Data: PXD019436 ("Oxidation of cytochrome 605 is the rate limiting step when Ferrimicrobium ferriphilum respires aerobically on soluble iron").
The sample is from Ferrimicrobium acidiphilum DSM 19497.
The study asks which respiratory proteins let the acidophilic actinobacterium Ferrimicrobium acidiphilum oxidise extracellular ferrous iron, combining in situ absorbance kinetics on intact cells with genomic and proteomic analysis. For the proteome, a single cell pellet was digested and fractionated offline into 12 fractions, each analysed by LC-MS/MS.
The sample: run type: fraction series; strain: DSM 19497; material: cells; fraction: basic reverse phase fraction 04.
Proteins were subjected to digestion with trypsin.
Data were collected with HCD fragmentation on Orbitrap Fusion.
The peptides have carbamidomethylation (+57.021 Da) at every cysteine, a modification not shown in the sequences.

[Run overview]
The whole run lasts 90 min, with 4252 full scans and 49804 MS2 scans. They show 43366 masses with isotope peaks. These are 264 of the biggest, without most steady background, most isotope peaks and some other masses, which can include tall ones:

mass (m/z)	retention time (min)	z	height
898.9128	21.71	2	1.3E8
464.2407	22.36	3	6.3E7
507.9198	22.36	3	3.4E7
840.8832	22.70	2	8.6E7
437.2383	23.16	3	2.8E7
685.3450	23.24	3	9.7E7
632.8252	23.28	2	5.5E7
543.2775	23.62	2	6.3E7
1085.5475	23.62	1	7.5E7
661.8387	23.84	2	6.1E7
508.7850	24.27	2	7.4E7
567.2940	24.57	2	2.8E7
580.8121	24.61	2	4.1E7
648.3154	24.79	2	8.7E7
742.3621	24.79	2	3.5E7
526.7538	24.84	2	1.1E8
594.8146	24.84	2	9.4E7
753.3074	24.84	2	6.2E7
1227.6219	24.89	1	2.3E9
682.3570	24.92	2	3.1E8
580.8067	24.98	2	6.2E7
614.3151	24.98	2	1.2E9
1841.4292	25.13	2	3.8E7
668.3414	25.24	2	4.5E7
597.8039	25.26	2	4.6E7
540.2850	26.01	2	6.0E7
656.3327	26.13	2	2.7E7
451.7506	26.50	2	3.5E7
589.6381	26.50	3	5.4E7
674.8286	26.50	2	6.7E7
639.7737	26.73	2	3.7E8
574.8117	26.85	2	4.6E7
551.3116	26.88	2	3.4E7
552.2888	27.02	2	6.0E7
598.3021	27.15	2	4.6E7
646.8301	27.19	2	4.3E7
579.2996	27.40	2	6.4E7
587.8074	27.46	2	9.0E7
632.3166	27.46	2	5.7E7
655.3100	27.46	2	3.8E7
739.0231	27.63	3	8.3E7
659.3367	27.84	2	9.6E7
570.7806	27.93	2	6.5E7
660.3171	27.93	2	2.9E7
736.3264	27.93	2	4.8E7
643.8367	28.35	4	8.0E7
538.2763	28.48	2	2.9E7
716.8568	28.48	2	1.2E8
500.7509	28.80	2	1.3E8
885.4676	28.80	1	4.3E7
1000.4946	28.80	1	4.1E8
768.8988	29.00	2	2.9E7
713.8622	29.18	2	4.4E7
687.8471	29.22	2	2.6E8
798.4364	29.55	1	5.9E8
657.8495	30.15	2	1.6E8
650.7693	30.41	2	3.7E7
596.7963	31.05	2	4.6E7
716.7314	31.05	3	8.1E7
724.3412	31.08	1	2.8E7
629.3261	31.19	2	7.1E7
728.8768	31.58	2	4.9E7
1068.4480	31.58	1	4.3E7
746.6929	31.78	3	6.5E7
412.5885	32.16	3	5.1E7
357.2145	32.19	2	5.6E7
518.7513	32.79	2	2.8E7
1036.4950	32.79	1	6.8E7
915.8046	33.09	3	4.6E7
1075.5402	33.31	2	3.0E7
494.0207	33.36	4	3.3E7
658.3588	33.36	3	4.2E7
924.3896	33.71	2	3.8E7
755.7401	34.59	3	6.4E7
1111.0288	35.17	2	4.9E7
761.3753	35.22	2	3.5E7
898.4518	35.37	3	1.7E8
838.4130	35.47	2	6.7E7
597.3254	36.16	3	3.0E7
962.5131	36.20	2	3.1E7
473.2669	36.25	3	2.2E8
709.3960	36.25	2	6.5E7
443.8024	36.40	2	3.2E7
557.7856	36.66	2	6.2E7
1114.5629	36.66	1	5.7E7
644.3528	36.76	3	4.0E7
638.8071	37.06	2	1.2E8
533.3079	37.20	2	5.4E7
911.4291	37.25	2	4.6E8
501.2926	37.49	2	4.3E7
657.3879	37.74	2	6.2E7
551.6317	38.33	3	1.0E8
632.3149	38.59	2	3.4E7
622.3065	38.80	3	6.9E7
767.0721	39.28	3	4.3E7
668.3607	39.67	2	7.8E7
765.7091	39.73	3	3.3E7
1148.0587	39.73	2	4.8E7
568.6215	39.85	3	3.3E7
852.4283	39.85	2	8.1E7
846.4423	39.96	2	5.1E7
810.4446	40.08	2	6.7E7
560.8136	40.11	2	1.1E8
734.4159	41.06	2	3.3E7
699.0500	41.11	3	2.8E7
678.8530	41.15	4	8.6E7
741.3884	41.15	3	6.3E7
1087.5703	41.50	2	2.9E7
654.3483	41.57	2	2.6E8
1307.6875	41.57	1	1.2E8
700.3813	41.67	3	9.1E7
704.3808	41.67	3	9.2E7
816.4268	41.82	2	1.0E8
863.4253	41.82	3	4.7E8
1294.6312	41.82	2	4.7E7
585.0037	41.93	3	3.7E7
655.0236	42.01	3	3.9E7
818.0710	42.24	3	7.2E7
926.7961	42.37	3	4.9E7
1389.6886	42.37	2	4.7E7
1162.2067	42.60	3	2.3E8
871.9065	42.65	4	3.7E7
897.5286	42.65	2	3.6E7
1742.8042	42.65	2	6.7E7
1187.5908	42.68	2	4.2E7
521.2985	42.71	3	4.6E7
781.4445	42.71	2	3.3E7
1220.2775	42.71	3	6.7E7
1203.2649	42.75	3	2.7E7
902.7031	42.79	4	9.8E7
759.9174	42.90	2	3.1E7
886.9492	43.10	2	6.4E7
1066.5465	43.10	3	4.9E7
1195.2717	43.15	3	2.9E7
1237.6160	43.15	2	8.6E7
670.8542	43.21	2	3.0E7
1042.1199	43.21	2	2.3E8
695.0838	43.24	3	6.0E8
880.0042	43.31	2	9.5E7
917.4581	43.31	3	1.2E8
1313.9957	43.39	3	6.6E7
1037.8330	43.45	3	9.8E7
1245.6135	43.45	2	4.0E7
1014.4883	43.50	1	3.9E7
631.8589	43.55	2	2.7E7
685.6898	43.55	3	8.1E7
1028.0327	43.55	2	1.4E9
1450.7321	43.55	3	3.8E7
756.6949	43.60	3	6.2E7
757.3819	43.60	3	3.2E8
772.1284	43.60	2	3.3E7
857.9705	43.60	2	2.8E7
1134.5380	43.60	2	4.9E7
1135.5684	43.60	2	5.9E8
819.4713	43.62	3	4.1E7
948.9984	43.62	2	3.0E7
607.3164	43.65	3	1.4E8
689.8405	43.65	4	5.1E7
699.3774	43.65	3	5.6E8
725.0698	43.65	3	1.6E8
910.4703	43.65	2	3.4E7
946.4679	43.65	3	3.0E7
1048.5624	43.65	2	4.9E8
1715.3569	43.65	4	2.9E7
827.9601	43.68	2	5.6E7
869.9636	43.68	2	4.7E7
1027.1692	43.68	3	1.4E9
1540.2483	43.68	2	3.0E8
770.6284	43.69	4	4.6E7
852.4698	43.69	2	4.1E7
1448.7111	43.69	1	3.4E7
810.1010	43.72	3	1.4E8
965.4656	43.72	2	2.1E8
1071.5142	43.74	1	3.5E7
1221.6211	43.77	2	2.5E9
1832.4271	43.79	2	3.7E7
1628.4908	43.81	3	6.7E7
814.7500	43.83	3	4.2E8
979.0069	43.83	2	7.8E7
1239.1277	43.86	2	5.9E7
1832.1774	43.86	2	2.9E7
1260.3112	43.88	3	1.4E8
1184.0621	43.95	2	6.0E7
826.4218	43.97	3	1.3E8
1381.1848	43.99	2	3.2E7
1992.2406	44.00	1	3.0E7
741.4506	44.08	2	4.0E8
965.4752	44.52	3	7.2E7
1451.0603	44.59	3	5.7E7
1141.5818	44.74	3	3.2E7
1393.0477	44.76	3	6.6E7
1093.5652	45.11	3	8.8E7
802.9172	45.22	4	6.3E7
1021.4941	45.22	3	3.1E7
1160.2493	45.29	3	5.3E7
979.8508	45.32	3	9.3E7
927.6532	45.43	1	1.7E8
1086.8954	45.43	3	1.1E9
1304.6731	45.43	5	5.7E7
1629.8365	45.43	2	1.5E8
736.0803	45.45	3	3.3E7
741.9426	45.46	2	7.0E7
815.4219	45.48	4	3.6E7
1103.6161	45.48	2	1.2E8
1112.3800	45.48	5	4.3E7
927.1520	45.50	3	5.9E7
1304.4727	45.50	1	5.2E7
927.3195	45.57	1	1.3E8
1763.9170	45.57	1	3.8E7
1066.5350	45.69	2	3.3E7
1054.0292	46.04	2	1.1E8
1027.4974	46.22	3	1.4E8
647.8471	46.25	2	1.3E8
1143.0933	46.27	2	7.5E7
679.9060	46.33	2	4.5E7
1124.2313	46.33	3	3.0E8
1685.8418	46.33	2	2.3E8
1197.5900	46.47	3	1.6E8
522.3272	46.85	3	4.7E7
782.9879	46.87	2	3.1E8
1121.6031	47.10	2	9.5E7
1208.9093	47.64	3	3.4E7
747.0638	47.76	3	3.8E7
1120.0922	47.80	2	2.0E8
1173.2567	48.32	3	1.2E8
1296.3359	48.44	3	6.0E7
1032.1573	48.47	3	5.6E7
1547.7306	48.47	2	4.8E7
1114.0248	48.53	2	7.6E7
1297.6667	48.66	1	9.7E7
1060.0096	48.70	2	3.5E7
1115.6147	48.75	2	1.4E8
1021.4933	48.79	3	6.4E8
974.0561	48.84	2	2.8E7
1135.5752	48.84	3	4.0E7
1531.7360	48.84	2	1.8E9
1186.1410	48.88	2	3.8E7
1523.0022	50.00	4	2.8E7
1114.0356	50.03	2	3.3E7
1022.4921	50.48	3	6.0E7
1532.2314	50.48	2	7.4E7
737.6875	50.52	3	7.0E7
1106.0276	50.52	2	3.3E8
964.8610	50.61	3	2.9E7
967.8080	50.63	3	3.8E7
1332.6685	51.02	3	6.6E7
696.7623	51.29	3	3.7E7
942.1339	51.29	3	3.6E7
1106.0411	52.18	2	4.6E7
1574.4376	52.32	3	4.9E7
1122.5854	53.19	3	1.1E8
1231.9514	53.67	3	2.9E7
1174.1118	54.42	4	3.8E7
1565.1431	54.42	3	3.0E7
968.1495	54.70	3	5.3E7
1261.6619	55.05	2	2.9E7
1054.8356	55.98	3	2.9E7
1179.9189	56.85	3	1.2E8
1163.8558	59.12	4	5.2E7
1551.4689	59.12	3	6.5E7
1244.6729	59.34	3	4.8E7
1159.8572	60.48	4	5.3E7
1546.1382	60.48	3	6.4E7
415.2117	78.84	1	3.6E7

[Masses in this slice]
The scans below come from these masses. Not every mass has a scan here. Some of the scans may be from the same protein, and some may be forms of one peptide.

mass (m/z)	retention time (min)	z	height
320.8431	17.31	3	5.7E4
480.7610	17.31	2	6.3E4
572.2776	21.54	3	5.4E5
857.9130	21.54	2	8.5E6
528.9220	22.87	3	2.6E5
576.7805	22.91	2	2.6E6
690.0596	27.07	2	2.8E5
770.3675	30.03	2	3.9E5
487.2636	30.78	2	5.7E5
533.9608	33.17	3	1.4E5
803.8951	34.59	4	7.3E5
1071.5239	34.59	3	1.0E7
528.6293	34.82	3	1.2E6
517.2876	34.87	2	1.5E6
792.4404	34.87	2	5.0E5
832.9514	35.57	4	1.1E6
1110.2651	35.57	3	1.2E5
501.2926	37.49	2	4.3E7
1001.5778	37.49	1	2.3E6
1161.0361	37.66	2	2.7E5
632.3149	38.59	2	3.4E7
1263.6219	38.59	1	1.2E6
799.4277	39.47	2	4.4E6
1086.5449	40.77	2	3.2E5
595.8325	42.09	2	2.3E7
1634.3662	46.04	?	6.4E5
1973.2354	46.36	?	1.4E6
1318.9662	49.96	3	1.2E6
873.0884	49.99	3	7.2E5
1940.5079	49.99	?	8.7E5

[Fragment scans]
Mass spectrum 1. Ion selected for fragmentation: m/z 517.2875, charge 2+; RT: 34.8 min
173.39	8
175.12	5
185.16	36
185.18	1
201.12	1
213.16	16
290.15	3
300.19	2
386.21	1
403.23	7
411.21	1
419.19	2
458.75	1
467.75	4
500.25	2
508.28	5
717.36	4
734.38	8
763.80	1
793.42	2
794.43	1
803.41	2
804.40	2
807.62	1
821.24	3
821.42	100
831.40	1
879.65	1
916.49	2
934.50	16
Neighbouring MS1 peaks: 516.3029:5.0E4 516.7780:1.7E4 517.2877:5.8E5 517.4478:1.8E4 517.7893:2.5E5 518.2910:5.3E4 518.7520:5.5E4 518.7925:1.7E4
Sequence: VLSW[Dioxidation]IIDR
Probability: 90%
Peak assignments: 821.42: y6, 185.16: a2, 213.16: b2, 934.50: y7, 734.38: y5, 403.23: y3, 175.12: y1, 508.28: precursor-H2O²⁺, 467.75: y7²⁺, 717.36: y5-NH3, 290.15: y2, 419.19: LSW[Dioxidation] internal, 803.41: y6-H2O, 300.19: b3, 500.25: b4-H2O, 916.49: y7-H2O, 201.12: LS internal, 386.21: y3-NH3, 458.75: y7-H2O²⁺, 411.21: y6²⁺

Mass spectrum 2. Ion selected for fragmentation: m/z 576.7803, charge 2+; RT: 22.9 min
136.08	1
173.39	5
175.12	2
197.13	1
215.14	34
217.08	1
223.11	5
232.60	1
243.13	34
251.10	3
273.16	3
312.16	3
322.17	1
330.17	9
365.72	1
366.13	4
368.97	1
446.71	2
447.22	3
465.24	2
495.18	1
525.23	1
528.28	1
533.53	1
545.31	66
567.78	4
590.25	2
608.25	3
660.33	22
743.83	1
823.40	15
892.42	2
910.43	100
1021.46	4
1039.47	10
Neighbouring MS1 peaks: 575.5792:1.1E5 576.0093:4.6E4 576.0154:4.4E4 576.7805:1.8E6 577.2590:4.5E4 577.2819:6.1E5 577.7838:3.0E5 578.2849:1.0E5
Sequence: LQ[Deamidated]SYDPTTAR
Probability: 99%
Peak assignments: 910.43: y8, 545.31: y5, 215.14: a2, 243.13: b2, 660.33: y6, 823.40: y7, 1039.47: y9, 330.17: b3, 223.11: SY-CO internal, 567.78: precursor-H2O²⁺, 1021.46: y9-H2O, 366.13: SYD internal, 608.25: b5, 251.10: SY internal, 312.16: b3-H2O, 273.16: y5²⁺, 892.42: y8-H2O, 590.25: b5-H2O, 446.71: y8-H2O²⁺, 175.12: y1, 136.08: imm Y, 217.08: Q[Deamidated]S internal, 528.28: y5-NH3

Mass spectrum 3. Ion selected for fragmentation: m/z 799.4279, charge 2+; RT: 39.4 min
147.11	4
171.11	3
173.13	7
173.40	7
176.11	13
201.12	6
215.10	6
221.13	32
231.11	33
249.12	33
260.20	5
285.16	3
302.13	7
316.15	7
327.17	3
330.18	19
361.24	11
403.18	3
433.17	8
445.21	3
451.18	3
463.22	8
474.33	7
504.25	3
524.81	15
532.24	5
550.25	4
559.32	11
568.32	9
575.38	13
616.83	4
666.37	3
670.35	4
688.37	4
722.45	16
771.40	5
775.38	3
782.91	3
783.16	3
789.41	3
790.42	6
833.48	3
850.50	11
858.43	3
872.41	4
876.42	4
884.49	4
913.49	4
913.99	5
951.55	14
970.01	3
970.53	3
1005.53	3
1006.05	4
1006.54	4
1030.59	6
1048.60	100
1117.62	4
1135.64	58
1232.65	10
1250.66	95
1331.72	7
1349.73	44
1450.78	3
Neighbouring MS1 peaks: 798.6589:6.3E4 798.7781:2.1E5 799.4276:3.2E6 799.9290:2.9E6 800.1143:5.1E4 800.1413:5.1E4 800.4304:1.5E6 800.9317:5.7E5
Sequence: FTVDSPTQFTLTLK
Probability: 99%
Peak assignments: 1048.60: y9, 1250.66: y11, 1135.64: y10, 1349.73: y12, 249.12: b2, 231.11: b2-H2O, 221.13: a2, 330.18: b3-H2O, 722.45: y6, 524.81: y9²⁺, 951.55: y8, 575.38: y5, 559.32: y10-H2O²⁺, 850.50: y7, 361.24: y3, 1232.65: y11-H2O, 568.32: y10²⁺, 463.22: b4, 1331.72: y12-H2O, 302.13: VDS internal, 316.15: TVD internal, 173.13: TV-CO internal, 474.33: y4, 790.42: precursor-H2O²⁺, 1030.59: y9-H2O, 201.12: TV internal, 215.10: VD internal, 532.24: b5-H2O, 260.20: y2, 616.83: y11-H2O²⁺, 147.11: y1, 550.25: b5, 1117.62: y10-H2O, 833.48: y7-NH3, 327.17: PTQ internal, 1450.78: y13, 403.18: TVDS internal, 445.21: b4-H2O, 666.37: y12-H2O²⁺

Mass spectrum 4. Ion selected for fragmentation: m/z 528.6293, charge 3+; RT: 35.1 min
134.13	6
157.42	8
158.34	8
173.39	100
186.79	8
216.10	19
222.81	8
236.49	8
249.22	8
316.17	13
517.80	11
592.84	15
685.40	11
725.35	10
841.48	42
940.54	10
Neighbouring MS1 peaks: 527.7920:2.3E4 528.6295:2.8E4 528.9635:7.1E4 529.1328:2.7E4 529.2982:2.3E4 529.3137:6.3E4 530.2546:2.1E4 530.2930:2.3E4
Sequence: TNLAMLVPTRPGWK
Probability: 90%
Peak assignments: 841.48: y7, 216.10: b2, 592.84: y10²⁺, 316.17: y2-NH3, 940.54: y8

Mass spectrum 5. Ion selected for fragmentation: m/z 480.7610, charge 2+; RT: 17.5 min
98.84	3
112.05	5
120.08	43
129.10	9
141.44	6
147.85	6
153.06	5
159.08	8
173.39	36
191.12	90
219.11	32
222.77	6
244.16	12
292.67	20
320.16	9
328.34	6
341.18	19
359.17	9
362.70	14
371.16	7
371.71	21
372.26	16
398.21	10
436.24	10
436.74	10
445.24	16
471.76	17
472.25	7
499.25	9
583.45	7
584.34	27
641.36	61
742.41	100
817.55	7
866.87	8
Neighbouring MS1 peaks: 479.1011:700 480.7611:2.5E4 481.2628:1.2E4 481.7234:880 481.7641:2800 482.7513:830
Sequence: AFTGPDKPK
Probability: 99%
Peak assignments: 742.41: y7, 191.12: a2, 641.36: y6, 120.08: imm F, 219.11: b2, 584.34: y5, 371.71: y7²⁺, 292.67: y5²⁺, 341.18: PDK internal, 471.76: precursor-H2O²⁺, 445.24: y8²⁺, 372.26: y3, 362.70: y7-H2O²⁺, 244.16: y2, 436.74: y8-H2O²⁺ isotope, 436.24: y8-H2O²⁺, 359.17: b4-H2O, 129.10: y1-H2O, 320.16: b3, 159.08: TG internal, 371.16: TGPD internal, 472.25: precursor-NH3²⁺

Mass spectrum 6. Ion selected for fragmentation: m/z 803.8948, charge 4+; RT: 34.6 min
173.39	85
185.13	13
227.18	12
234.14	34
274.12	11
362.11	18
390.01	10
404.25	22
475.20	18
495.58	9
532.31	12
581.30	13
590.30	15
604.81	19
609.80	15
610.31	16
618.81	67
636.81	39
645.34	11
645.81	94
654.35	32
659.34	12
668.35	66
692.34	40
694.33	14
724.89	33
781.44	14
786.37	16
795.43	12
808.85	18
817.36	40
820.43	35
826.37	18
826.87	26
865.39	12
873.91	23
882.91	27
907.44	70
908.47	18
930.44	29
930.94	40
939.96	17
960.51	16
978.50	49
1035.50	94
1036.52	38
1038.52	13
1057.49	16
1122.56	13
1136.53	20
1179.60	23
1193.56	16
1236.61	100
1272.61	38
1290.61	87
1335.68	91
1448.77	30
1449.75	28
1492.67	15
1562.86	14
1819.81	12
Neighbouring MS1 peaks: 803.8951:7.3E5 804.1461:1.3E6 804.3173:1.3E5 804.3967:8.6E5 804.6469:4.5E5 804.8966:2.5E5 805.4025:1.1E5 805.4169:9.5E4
Sequence: ALLAAHGWSAGSGGVLICSNPGTGASQCGAGISK
Probability: 99%
Peak assignments: 1236.61: b14, 645.81: y14²⁺, 1035.50: y11, 1335.68: b15, 1290.61: y14, 907.44: y9, 618.81: b14²⁺, 668.35: b15²⁺, 692.34: y7, 930.94: y19-NH3²⁺, 817.36: y17-H2O²⁺, 636.81: y14-H2O²⁺, 1272.61: y14-H2O, 234.14: y2, 724.89: b16²⁺, 1448.77: b16, 930.44: y19-H2O²⁺, 882.91: y18²⁺, 826.87: y17²⁺ isotope, 873.91: y18-H2O²⁺, 1179.60: b13, 404.25: y4, 1136.53: y12, 362.11: CSN internal, 826.37: y17²⁺, 475.20: ICSN internal, 610.31: b14-H2O²⁺ isotope, 960.51: b10-H2O, 1193.56: y13, 609.80: b14-H2O²⁺, 590.30: b13²⁺, 781.44: b17²⁺, 185.13: b2, 581.30: b13-H2O²⁺, 1122.56: b12, 532.31: y6, 659.34: b15-H2O²⁺, 227.18: LL internal, 274.12: WS internal

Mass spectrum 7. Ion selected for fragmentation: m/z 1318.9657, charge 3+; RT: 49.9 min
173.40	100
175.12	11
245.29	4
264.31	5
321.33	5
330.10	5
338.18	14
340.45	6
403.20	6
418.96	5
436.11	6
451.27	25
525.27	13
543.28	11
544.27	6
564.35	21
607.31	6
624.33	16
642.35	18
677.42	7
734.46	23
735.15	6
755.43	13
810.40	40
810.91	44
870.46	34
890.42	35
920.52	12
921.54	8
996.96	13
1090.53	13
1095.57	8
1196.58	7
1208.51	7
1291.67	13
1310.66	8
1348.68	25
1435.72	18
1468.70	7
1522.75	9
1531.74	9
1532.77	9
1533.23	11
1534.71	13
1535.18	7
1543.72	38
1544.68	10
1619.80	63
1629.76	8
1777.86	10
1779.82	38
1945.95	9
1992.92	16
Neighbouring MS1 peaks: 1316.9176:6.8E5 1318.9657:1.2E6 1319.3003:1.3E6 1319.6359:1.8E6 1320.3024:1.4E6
Sequence: SAGVDLVLDPQSQSTMFSVGGVCPSSGPCNWGIILYR
Probability: 99%
Peak assignments: 1619.80: y14, 810.91: y14²⁺ isotope, 810.40: y14²⁺, 1779.82: y15, 890.42: y15²⁺, 870.46: b9, 1348.68: y11, 451.27: y3, 734.46: y6, 564.35: y4, 1435.72: y12, 642.35: b7, 624.33: b7-H2O, 1992.92: y18, 338.18: y2, 996.96: y18²⁺, 755.43: b8, 1534.71: y28-NH3²⁺, 525.27: b6-H2O, 1291.67: y10, 920.52: y7, 175.12: y1, 543.28: b6, 1945.95: b19-NH3, 1522.75: y13, 1629.76: b16, 1095.57: b11, 1310.66: b13

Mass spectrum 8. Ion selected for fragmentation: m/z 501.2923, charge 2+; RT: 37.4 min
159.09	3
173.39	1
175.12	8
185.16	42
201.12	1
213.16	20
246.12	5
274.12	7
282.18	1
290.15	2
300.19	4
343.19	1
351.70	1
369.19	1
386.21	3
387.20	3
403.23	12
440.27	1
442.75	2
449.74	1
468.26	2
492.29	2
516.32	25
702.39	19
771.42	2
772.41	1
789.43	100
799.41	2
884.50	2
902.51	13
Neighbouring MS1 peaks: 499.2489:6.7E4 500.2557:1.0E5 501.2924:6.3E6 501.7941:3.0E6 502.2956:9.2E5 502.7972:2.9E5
Against scan 1, the neutral mass is about 31.99 Da lighter. Recurring here: that scan's b2, b3, y1, y2 and y3. Shifted by that mass: scan 1's y5 to 702.39, y6 to 789.43, y7 to 902.51.
Sequence: VLSWIIDR
Probability: 99%
Peak assignments: 789.43: y6, 185.16: a2, 516.32: y4, 213.16: b2, 702.39: y5, 902.51: y7, 403.23: y3, 175.12: y1, 274.12: SW internal, 246.12: SW-CO internal, 300.19: b3, 387.20: LSW internal, 159.09: imm W, 290.15: y2, 442.75: y7-H2O²⁺, 771.42: y6-H2O, 492.29: precursor-H2O²⁺, 468.26: b4-H2O, 884.50: y7-H2O, 351.70: y5²⁺, 201.12: LS internal, 282.18: b3-H2O, 343.19: y5-NH3²⁺, 369.19: LSW-H2O internal

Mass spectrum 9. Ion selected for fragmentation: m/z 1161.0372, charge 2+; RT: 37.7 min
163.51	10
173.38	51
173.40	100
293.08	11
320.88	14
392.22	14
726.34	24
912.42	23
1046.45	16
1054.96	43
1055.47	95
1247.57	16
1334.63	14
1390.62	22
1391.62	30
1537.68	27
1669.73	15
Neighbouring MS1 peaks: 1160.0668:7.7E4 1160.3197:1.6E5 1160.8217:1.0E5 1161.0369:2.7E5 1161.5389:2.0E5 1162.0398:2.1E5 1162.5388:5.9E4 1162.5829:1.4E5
Sequence: VLPTGGQMFGSGNYWGGGYSSAK
Probability: 90%
Peak assignments: 1055.47: y21²⁺ isotope, 1054.96: y21²⁺, 1391.62: y14 isotope, 1537.68: y15, 726.34: y8, 912.42: y9, 1390.62: y14, 1046.45: y21-NH3²⁺, 392.22: y4

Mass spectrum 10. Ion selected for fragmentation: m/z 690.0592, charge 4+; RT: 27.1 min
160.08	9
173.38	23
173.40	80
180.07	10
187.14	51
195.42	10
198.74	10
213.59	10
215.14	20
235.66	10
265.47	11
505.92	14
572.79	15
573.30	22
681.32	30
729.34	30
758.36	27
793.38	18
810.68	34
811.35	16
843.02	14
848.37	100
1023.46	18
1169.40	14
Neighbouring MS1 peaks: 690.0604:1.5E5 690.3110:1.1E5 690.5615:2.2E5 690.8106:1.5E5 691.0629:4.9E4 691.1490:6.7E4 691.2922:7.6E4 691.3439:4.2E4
Sequence: TLICSHSEEDAGPTN[Deamidated]NWRDPAETR
Probability: 75%
Competing matches: TLICSHSEEDAGPTNN[Deamidated]WRDPAETR (10%)
Too few site-determining ions to place the modification firmly.
Peak assignments (best match): 848.37: y22³⁺, 187.14: a2, 810.68: y21³⁺, 729.34: y12²⁺, 573.30: y5, 215.14: b2, 793.38: y14²⁺, 1023.46: y18²⁺, 572.79: y9²⁺

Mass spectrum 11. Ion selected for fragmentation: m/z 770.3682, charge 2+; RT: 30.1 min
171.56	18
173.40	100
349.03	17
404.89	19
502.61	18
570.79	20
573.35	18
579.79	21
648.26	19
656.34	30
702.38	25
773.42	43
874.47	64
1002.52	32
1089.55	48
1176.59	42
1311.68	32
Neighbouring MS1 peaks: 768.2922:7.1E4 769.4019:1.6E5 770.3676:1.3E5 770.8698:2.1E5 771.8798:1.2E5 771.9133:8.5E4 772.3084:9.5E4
Sequence: ESFSSQTAEVDALR
Probability: 90%
Peak assignments: 874.47: y8, 1089.55: y10, 773.42: y7, 1176.59: y11, 1002.52: y9, 702.38: y6, 579.79: y11-H2O²⁺, 648.26: b6-H2O

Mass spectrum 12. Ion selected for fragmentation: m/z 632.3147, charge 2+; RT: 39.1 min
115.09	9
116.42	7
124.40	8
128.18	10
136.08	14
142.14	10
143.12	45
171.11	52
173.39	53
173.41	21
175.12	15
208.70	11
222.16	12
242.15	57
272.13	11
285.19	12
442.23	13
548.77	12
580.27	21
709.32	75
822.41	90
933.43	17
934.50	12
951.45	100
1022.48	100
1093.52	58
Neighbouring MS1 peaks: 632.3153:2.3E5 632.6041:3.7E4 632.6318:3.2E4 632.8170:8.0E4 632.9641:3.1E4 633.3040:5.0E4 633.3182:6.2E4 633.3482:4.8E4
Sequence: GLAAELEEFER
Probability: 99%
Peak assignments: 951.45: y7, 1022.48: y8, 822.41: y6, 709.32: y5, 1093.52: y9, 242.15: b3, 171.11: b2, 143.12: a2, 580.27: y4, 933.43: y7-H2O, 175.12: y1, 442.23: b5, 272.13: AAE internal

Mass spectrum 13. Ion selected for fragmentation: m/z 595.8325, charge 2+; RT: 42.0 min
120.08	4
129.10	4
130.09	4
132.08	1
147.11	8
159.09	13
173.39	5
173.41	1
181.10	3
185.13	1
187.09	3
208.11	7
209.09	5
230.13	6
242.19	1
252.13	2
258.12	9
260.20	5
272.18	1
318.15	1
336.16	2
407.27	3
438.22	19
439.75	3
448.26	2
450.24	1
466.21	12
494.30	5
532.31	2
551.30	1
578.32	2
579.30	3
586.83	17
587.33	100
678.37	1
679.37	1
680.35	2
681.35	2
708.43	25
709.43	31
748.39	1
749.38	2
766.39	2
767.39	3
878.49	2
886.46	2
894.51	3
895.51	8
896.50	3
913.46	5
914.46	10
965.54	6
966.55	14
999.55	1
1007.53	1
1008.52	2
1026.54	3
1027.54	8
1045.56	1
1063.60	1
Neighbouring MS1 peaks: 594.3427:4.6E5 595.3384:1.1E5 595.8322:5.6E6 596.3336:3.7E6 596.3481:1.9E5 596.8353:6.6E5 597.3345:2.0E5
Sequence: none found

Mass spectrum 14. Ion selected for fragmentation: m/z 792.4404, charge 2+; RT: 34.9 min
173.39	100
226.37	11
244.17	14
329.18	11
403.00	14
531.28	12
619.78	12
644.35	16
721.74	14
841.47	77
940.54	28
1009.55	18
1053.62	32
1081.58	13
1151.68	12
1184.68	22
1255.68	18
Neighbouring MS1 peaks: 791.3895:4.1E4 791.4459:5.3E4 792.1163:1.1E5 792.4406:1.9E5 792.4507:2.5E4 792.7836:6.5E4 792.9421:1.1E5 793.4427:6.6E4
Sequence: TNLAMLVPTRPGWK
Probability: 90%
Peak assignments: 841.47: y7, 1053.62: y9, 940.54: y8, 1255.68: y11, 644.35: b6, 329.18: b3

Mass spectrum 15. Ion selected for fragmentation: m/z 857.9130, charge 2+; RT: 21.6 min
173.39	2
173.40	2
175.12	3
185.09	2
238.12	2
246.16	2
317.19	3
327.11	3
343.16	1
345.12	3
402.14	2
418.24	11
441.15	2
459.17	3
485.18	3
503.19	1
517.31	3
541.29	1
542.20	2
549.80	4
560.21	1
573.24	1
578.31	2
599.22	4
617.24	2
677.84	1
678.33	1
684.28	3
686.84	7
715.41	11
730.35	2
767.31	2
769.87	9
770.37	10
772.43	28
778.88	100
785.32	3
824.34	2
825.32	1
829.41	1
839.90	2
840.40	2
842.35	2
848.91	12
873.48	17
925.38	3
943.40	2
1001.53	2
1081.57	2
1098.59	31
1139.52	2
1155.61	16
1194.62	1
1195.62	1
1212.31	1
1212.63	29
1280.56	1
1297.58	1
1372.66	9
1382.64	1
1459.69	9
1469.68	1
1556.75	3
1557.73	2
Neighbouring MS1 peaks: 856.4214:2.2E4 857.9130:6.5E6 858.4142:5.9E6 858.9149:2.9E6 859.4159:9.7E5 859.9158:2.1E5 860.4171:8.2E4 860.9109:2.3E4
Sequence: GTPSCGGPQTGPTVTAAR
Probability: 99%
Peak assignments: 778.88: y16²⁺, 1098.59: y11, 1212.63: y13, 772.43: y8, 873.48: y9, 1155.61: y12, 848.91: precursor-H2O²⁺, 418.24: y4, 715.41: y7, 770.37: y16-NH3²⁺, 1372.66: y14, 769.87: y16-H2O²⁺, 1459.69: y15, 686.84: y14²⁺, 549.80: y11²⁺, 599.22: b7-H2O, 317.19: y3, 459.17: PSCGG internal, 1556.75: y16, 925.38: b10-H2O, 485.18: b5-H2O, 327.11: PSC-H2O internal, 345.12: PSC internal, 517.31: y5, 175.12: y1, 1001.53: y10, 542.20: b6-H2O, 824.34: b9-H2O, 246.16: y2, 943.40: b10, 1081.57: y11-NH3, 238.12: b3-H2O, 185.09: PS internal, 578.31: y12²⁺, 842.35: b9, 730.35: y15²⁺, 617.24: b7, 402.14: PSCG internal, 678.33: y14-NH3²⁺, 829.41: y17²⁺, 677.84: y14-H2O²⁺, 1280.56: b14-NH3, 541.29: y11-NH3²⁺, 1195.62: y13-NH3, 503.19: b5, 1194.62: y13-H2O, 1297.58: b14, 343.16: b4, 825.32: b9-NH3, 560.21: b6

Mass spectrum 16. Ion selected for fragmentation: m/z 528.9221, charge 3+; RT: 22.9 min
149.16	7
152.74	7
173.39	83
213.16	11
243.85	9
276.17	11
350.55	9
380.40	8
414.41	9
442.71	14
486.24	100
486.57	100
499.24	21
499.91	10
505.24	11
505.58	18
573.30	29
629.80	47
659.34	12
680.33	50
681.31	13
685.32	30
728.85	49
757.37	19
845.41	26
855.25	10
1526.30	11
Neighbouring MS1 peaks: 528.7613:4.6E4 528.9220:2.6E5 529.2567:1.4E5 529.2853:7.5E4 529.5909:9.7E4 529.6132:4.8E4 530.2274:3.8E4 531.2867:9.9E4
Sequence: AGPTNNWRDPAETR
Probability: 90%
Peak assignments: 486.57: y12³⁺ isotope, 486.24: y12³⁺, 680.33: y11²⁺, 728.85: y12²⁺, 629.80: y10²⁺, 573.30: y5, 757.37: y13²⁺, 505.58: y13³⁺ isotope, 505.24: y13³⁺, 276.17: y2

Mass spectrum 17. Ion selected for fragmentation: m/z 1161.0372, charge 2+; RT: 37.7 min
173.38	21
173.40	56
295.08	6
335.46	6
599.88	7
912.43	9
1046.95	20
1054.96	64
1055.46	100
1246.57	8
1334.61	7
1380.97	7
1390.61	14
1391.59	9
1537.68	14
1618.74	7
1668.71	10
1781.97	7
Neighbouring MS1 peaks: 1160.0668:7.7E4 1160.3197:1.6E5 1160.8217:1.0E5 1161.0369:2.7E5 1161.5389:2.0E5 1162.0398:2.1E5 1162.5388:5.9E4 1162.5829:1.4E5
Same precursor as scan 9 and at about the same time. Shared peaks include scan 9's y9, y14, y15 and y21²⁺.
Sequence: VLPTGGQMFGSGNYWGGGYSSAK
Probability: 90%
Peak assignments: 1055.46: y21²⁺ isotope, 1054.96: y21²⁺, 1537.68: y15, 1390.61: y14, 1668.71: y16, 912.43: y9

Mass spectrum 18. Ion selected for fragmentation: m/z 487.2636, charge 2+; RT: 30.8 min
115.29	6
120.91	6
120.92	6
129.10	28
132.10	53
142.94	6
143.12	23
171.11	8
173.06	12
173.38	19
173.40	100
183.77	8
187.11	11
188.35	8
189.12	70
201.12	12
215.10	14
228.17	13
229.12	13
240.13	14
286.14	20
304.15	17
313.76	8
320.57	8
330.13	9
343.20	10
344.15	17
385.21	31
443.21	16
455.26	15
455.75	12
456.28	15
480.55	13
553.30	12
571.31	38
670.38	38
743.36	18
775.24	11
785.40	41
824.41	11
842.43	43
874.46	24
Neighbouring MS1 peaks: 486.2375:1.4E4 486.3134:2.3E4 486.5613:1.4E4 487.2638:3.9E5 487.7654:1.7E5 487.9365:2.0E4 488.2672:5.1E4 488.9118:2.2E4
Sequence: VKDLDVDGL
Probability: 99%
Peak assignments: 189.12: y2, 132.10: y1, 842.43: b8, 785.40: b7, 670.38: b6, 571.31: b5, 385.21: y4-H2O, 874.46: y8, 286.14: y3-H2O, 304.15: y3, 344.15: DLD internal, 443.21: DLDV internal, 456.28: b4, 215.10: DV internal, 229.12: DL internal, 228.17: b2, 553.30: b5-H2O, 201.12: DL-CO internal, 173.06: DG internal, 824.41: b8-H2O, 187.11: DV-CO internal, 343.20: b3, 171.11: y2-H2O

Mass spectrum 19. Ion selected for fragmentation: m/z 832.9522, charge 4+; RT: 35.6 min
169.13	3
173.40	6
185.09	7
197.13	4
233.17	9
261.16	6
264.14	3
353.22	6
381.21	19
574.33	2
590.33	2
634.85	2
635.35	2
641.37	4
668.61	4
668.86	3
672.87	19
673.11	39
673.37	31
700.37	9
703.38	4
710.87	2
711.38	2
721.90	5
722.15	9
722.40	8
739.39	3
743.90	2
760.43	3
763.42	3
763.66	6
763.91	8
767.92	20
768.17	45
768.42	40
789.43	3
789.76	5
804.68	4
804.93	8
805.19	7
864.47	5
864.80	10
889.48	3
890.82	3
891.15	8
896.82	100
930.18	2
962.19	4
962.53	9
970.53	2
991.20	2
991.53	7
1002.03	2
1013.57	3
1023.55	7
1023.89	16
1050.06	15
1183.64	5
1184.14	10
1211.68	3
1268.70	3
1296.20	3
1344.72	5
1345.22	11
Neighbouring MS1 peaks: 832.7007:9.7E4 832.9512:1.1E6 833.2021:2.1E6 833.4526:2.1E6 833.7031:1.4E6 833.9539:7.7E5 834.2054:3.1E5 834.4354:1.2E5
Sequence: LFPSPVPPGAPAVPSHTTLGHGPTGPVSVLQTGR
Probability: 90%
Peak assignments: 896.82: y28³⁺, 768.17: y32⁴⁺ isotope, 768.42: y32⁴⁺ 2nd isotope, 767.92: y32⁴⁺, 381.21: PSPV internal, 1023.89: y32³⁺ isotope, 1050.06: y21²⁺, 1345.22: y28²⁺ isotope, 864.80: y27³⁺ isotope, 1184.14: y24²⁺ isotope, 962.53: b20²⁺, 233.17: a2, 700.37: y21³⁺, 804.93: y33⁴⁺ isotope, 1023.55: y32³⁺, 991.53: y31³⁺ isotope, 805.19: y33⁴⁺ 2nd isotope, 261.16: b2, 1344.72: y28²⁺, 789.76: y24³⁺ isotope, 864.47: y27³⁺, 1183.64: y24²⁺, 703.38: y14²⁺, 641.37: b6, 962.19: y30³⁺, 804.68: y33⁴⁺, 1296.20: y27²⁺, 1268.70: y13, 1211.68: y12, 760.43: y7, 789.43: y24³⁺, 889.48: y18²⁺, 1013.57: y10, 991.20: y31³⁺, 635.35: y13²⁺ isotope, 634.85: y13²⁺, 574.33: y5

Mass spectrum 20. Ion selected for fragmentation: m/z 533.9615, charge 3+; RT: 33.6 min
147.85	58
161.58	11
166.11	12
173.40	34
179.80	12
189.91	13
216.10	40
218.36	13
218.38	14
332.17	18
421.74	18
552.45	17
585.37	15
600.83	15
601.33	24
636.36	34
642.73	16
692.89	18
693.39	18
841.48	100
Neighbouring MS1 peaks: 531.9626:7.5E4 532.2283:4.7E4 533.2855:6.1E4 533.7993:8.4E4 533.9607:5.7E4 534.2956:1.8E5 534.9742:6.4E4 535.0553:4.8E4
Relative to scan 4, this peptide measures about 16.00 Da heavier. Shared peaks include scan 4's b2 and y7. Shifted by that mass, divided by the ion's charge: that scan's y10²⁺ to 600.83.
Sequence: TNLAM[Oxidation]LVPTRPGWK
Probability: 90%
Peak assignments: 841.48: y7, 216.10: b2, 636.36: y11²⁺, 332.17: LAM[Oxidation] internal, 693.39: y12²⁺ isotope, 692.89: y12²⁺, 600.83: y10²⁺

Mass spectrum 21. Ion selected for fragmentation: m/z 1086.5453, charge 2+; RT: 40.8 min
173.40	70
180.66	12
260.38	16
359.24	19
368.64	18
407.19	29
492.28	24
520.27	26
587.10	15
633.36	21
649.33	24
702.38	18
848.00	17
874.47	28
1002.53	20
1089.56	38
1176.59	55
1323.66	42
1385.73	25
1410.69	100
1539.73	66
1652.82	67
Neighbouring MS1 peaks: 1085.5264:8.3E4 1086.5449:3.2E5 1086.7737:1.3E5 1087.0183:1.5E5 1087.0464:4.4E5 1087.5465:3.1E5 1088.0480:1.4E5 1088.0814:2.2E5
Compared with scan 11, the neutral mass is about 632.35 Da heavier. The peaks in common include that scan's y6, y8, y9, y10 and y11.
Sequence: LSGYVLESFSSQTAEVDALR
Probability: 99%
Peak assignments: 1410.69: y13, 1652.82: y15, 1539.73: y14, 1176.59: y11, 1323.66: y12, 1089.56: y10, 407.19: SGYV internal, 874.47: y8, 520.27: b5, 492.28: a5, 633.36: b6, 1002.53: y9, 359.24: y3, 702.38: y6

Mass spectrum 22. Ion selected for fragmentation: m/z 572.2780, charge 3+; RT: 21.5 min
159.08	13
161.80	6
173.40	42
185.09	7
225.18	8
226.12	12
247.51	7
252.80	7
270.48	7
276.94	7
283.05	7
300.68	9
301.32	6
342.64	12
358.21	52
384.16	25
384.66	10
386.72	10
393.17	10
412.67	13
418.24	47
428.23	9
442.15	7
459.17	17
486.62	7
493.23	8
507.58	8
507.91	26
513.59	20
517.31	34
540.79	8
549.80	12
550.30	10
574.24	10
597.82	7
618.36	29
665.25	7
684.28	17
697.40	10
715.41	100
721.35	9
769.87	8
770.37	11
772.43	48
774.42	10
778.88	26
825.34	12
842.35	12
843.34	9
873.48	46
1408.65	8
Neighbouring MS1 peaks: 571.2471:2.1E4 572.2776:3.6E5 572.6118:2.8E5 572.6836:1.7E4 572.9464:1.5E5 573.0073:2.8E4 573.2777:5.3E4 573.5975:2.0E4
The same neutral mass as scan 15, in a different charge state and at about the same time. The peaks in common include that scan's b9, y4, y5, y7, y8, y9, y11²⁺ and y16²⁺.
Sequence: GTPSCGGPQTGPTVTAAR
Probability: 90%
Peak assignments: 715.41: y7, 358.21: y7²⁺, 772.43: y8, 418.24: y4, 873.48: y9, 517.31: y5, 618.36: y6, 778.88: y16²⁺, 459.17: PSCGG internal, 159.08: b2, 226.12: PQ internal, 549.80: y11²⁺, 842.35: b9, 770.37: y16-NH3²⁺, 386.72: y8²⁺, 697.40: y7-H2O, 721.35: y15-H2O²⁺, 300.68: y6-H2O²⁺, 540.79: y11-H2O²⁺, 597.82: y13-H2O²⁺

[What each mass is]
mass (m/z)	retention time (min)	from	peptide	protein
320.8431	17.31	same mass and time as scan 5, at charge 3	AFTGPDKPK	Bacterial extracellular solute-binding protein (A0A0D8FX36)
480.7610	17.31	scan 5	AFTGPDKPK	Bacterial extracellular solute-binding protein (A0A0D8FX36)
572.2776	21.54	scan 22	GTPSCGGPQTGPTVTAAR	Uncharacterized protein (A0A0D8FYV4)
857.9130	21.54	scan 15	GTPSCGGPQTGPTVTAAR	Uncharacterized protein (A0A0D8FYV4)
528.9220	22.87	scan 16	AGPTNNWRDPAETR	pckG
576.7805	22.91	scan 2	LQ[Deamidated]SYDPTTAR	Bacterial extracellular solute-binding protein (A0A0D8FX36)
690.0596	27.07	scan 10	TLICSHSEEDAGPTN[Deamidated]NWRDPAETR (site uncertain)	pckG
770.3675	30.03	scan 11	ESFSSQTAEVDALR	Bacterial extracellular solute-binding protein (A0A0D8FX36)
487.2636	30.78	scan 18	VKDLDVDGL	pckG
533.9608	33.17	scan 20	TNLAM[Oxidation]LVPTRPGWK	pckG
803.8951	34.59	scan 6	ALLAAHGWSAGSGGVLICSNPGTGASQCGAGISK	Bacterial extracellular solute-binding protein (A0A0D8FX36)
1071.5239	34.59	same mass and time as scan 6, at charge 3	ALLAAHGWSAGSGGVLICSNPGTGASQCGAGISK	Bacterial extracellular solute-binding protein (A0A0D8FX36)
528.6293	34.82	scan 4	TNLAMLVPTRPGWK	pckG
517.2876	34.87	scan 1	VLSW[Dioxidation]IIDR	pckG
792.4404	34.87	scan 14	TNLAMLVPTRPGWK	pckG
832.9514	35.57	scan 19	LFPSPVPPGAPAVPSHTTLGHGPTGPVSVLQTGR	Uncharacterized protein (A0A0D8FYV4)
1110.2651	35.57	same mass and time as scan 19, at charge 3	LFPSPVPPGAPAVPSHTTLGHGPTGPVSVLQTGR	Uncharacterized protein (A0A0D8FYV4)
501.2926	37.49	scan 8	VLSWIIDR	pckG
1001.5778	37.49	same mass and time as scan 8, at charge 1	VLSWIIDR	pckG
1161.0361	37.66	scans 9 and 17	VLPTGGQMFGSGNYWGGGYSSAK	Bacterial extracellular solute-binding protein (A0A0D8FX36)
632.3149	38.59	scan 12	GLAAELEEFER	pckG
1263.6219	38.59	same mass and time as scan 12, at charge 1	GLAAELEEFER	pckG
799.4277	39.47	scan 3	FTVDSPTQFTLTLK	Bacterial extracellular solute-binding protein (A0A0D8FX36)
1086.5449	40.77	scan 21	LSGYVLESFSSQTAEVDALR	Bacterial extracellular solute-binding protein (A0A0D8FX36)
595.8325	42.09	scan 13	unknown	-
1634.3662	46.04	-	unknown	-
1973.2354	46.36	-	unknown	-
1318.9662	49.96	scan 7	SAGVDLVLDPQSQSTMFSVGGVCPSSGPCNWGIILYR	Bacterial extracellular solute-binding protein (A0A0D8FX36)
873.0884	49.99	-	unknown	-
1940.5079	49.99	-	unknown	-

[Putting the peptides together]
- Scans 1, 4, 8, 10, 12, 14, 16, 18 and 20: 6 peptides of Phosphoenolpyruvate carboxykinase [GTP] (pckG, A0A0D8FW99). These scans cover residues 75-98, 265-278, 503-510, 528-536 and 575-585 of its 591 residues.
- Scans 2, 3, 5, 6, 7, 9, 11, 17 and 21: 8 peptides of Bacterial extracellular solute-binding protein (FEAC_02050, A0A0D8FX36). These scans cover residues 162-175, 250-259, 267-295, 407-440, 470-506 and 517-539 of its 605 residues.
- Scans 15, 19 and 22: 2 peptides of Uncharacterized protein (FEAC_02990, A0A0D8FYV4). These scans cover residues 216-233 and 303-336 of its 341 residues.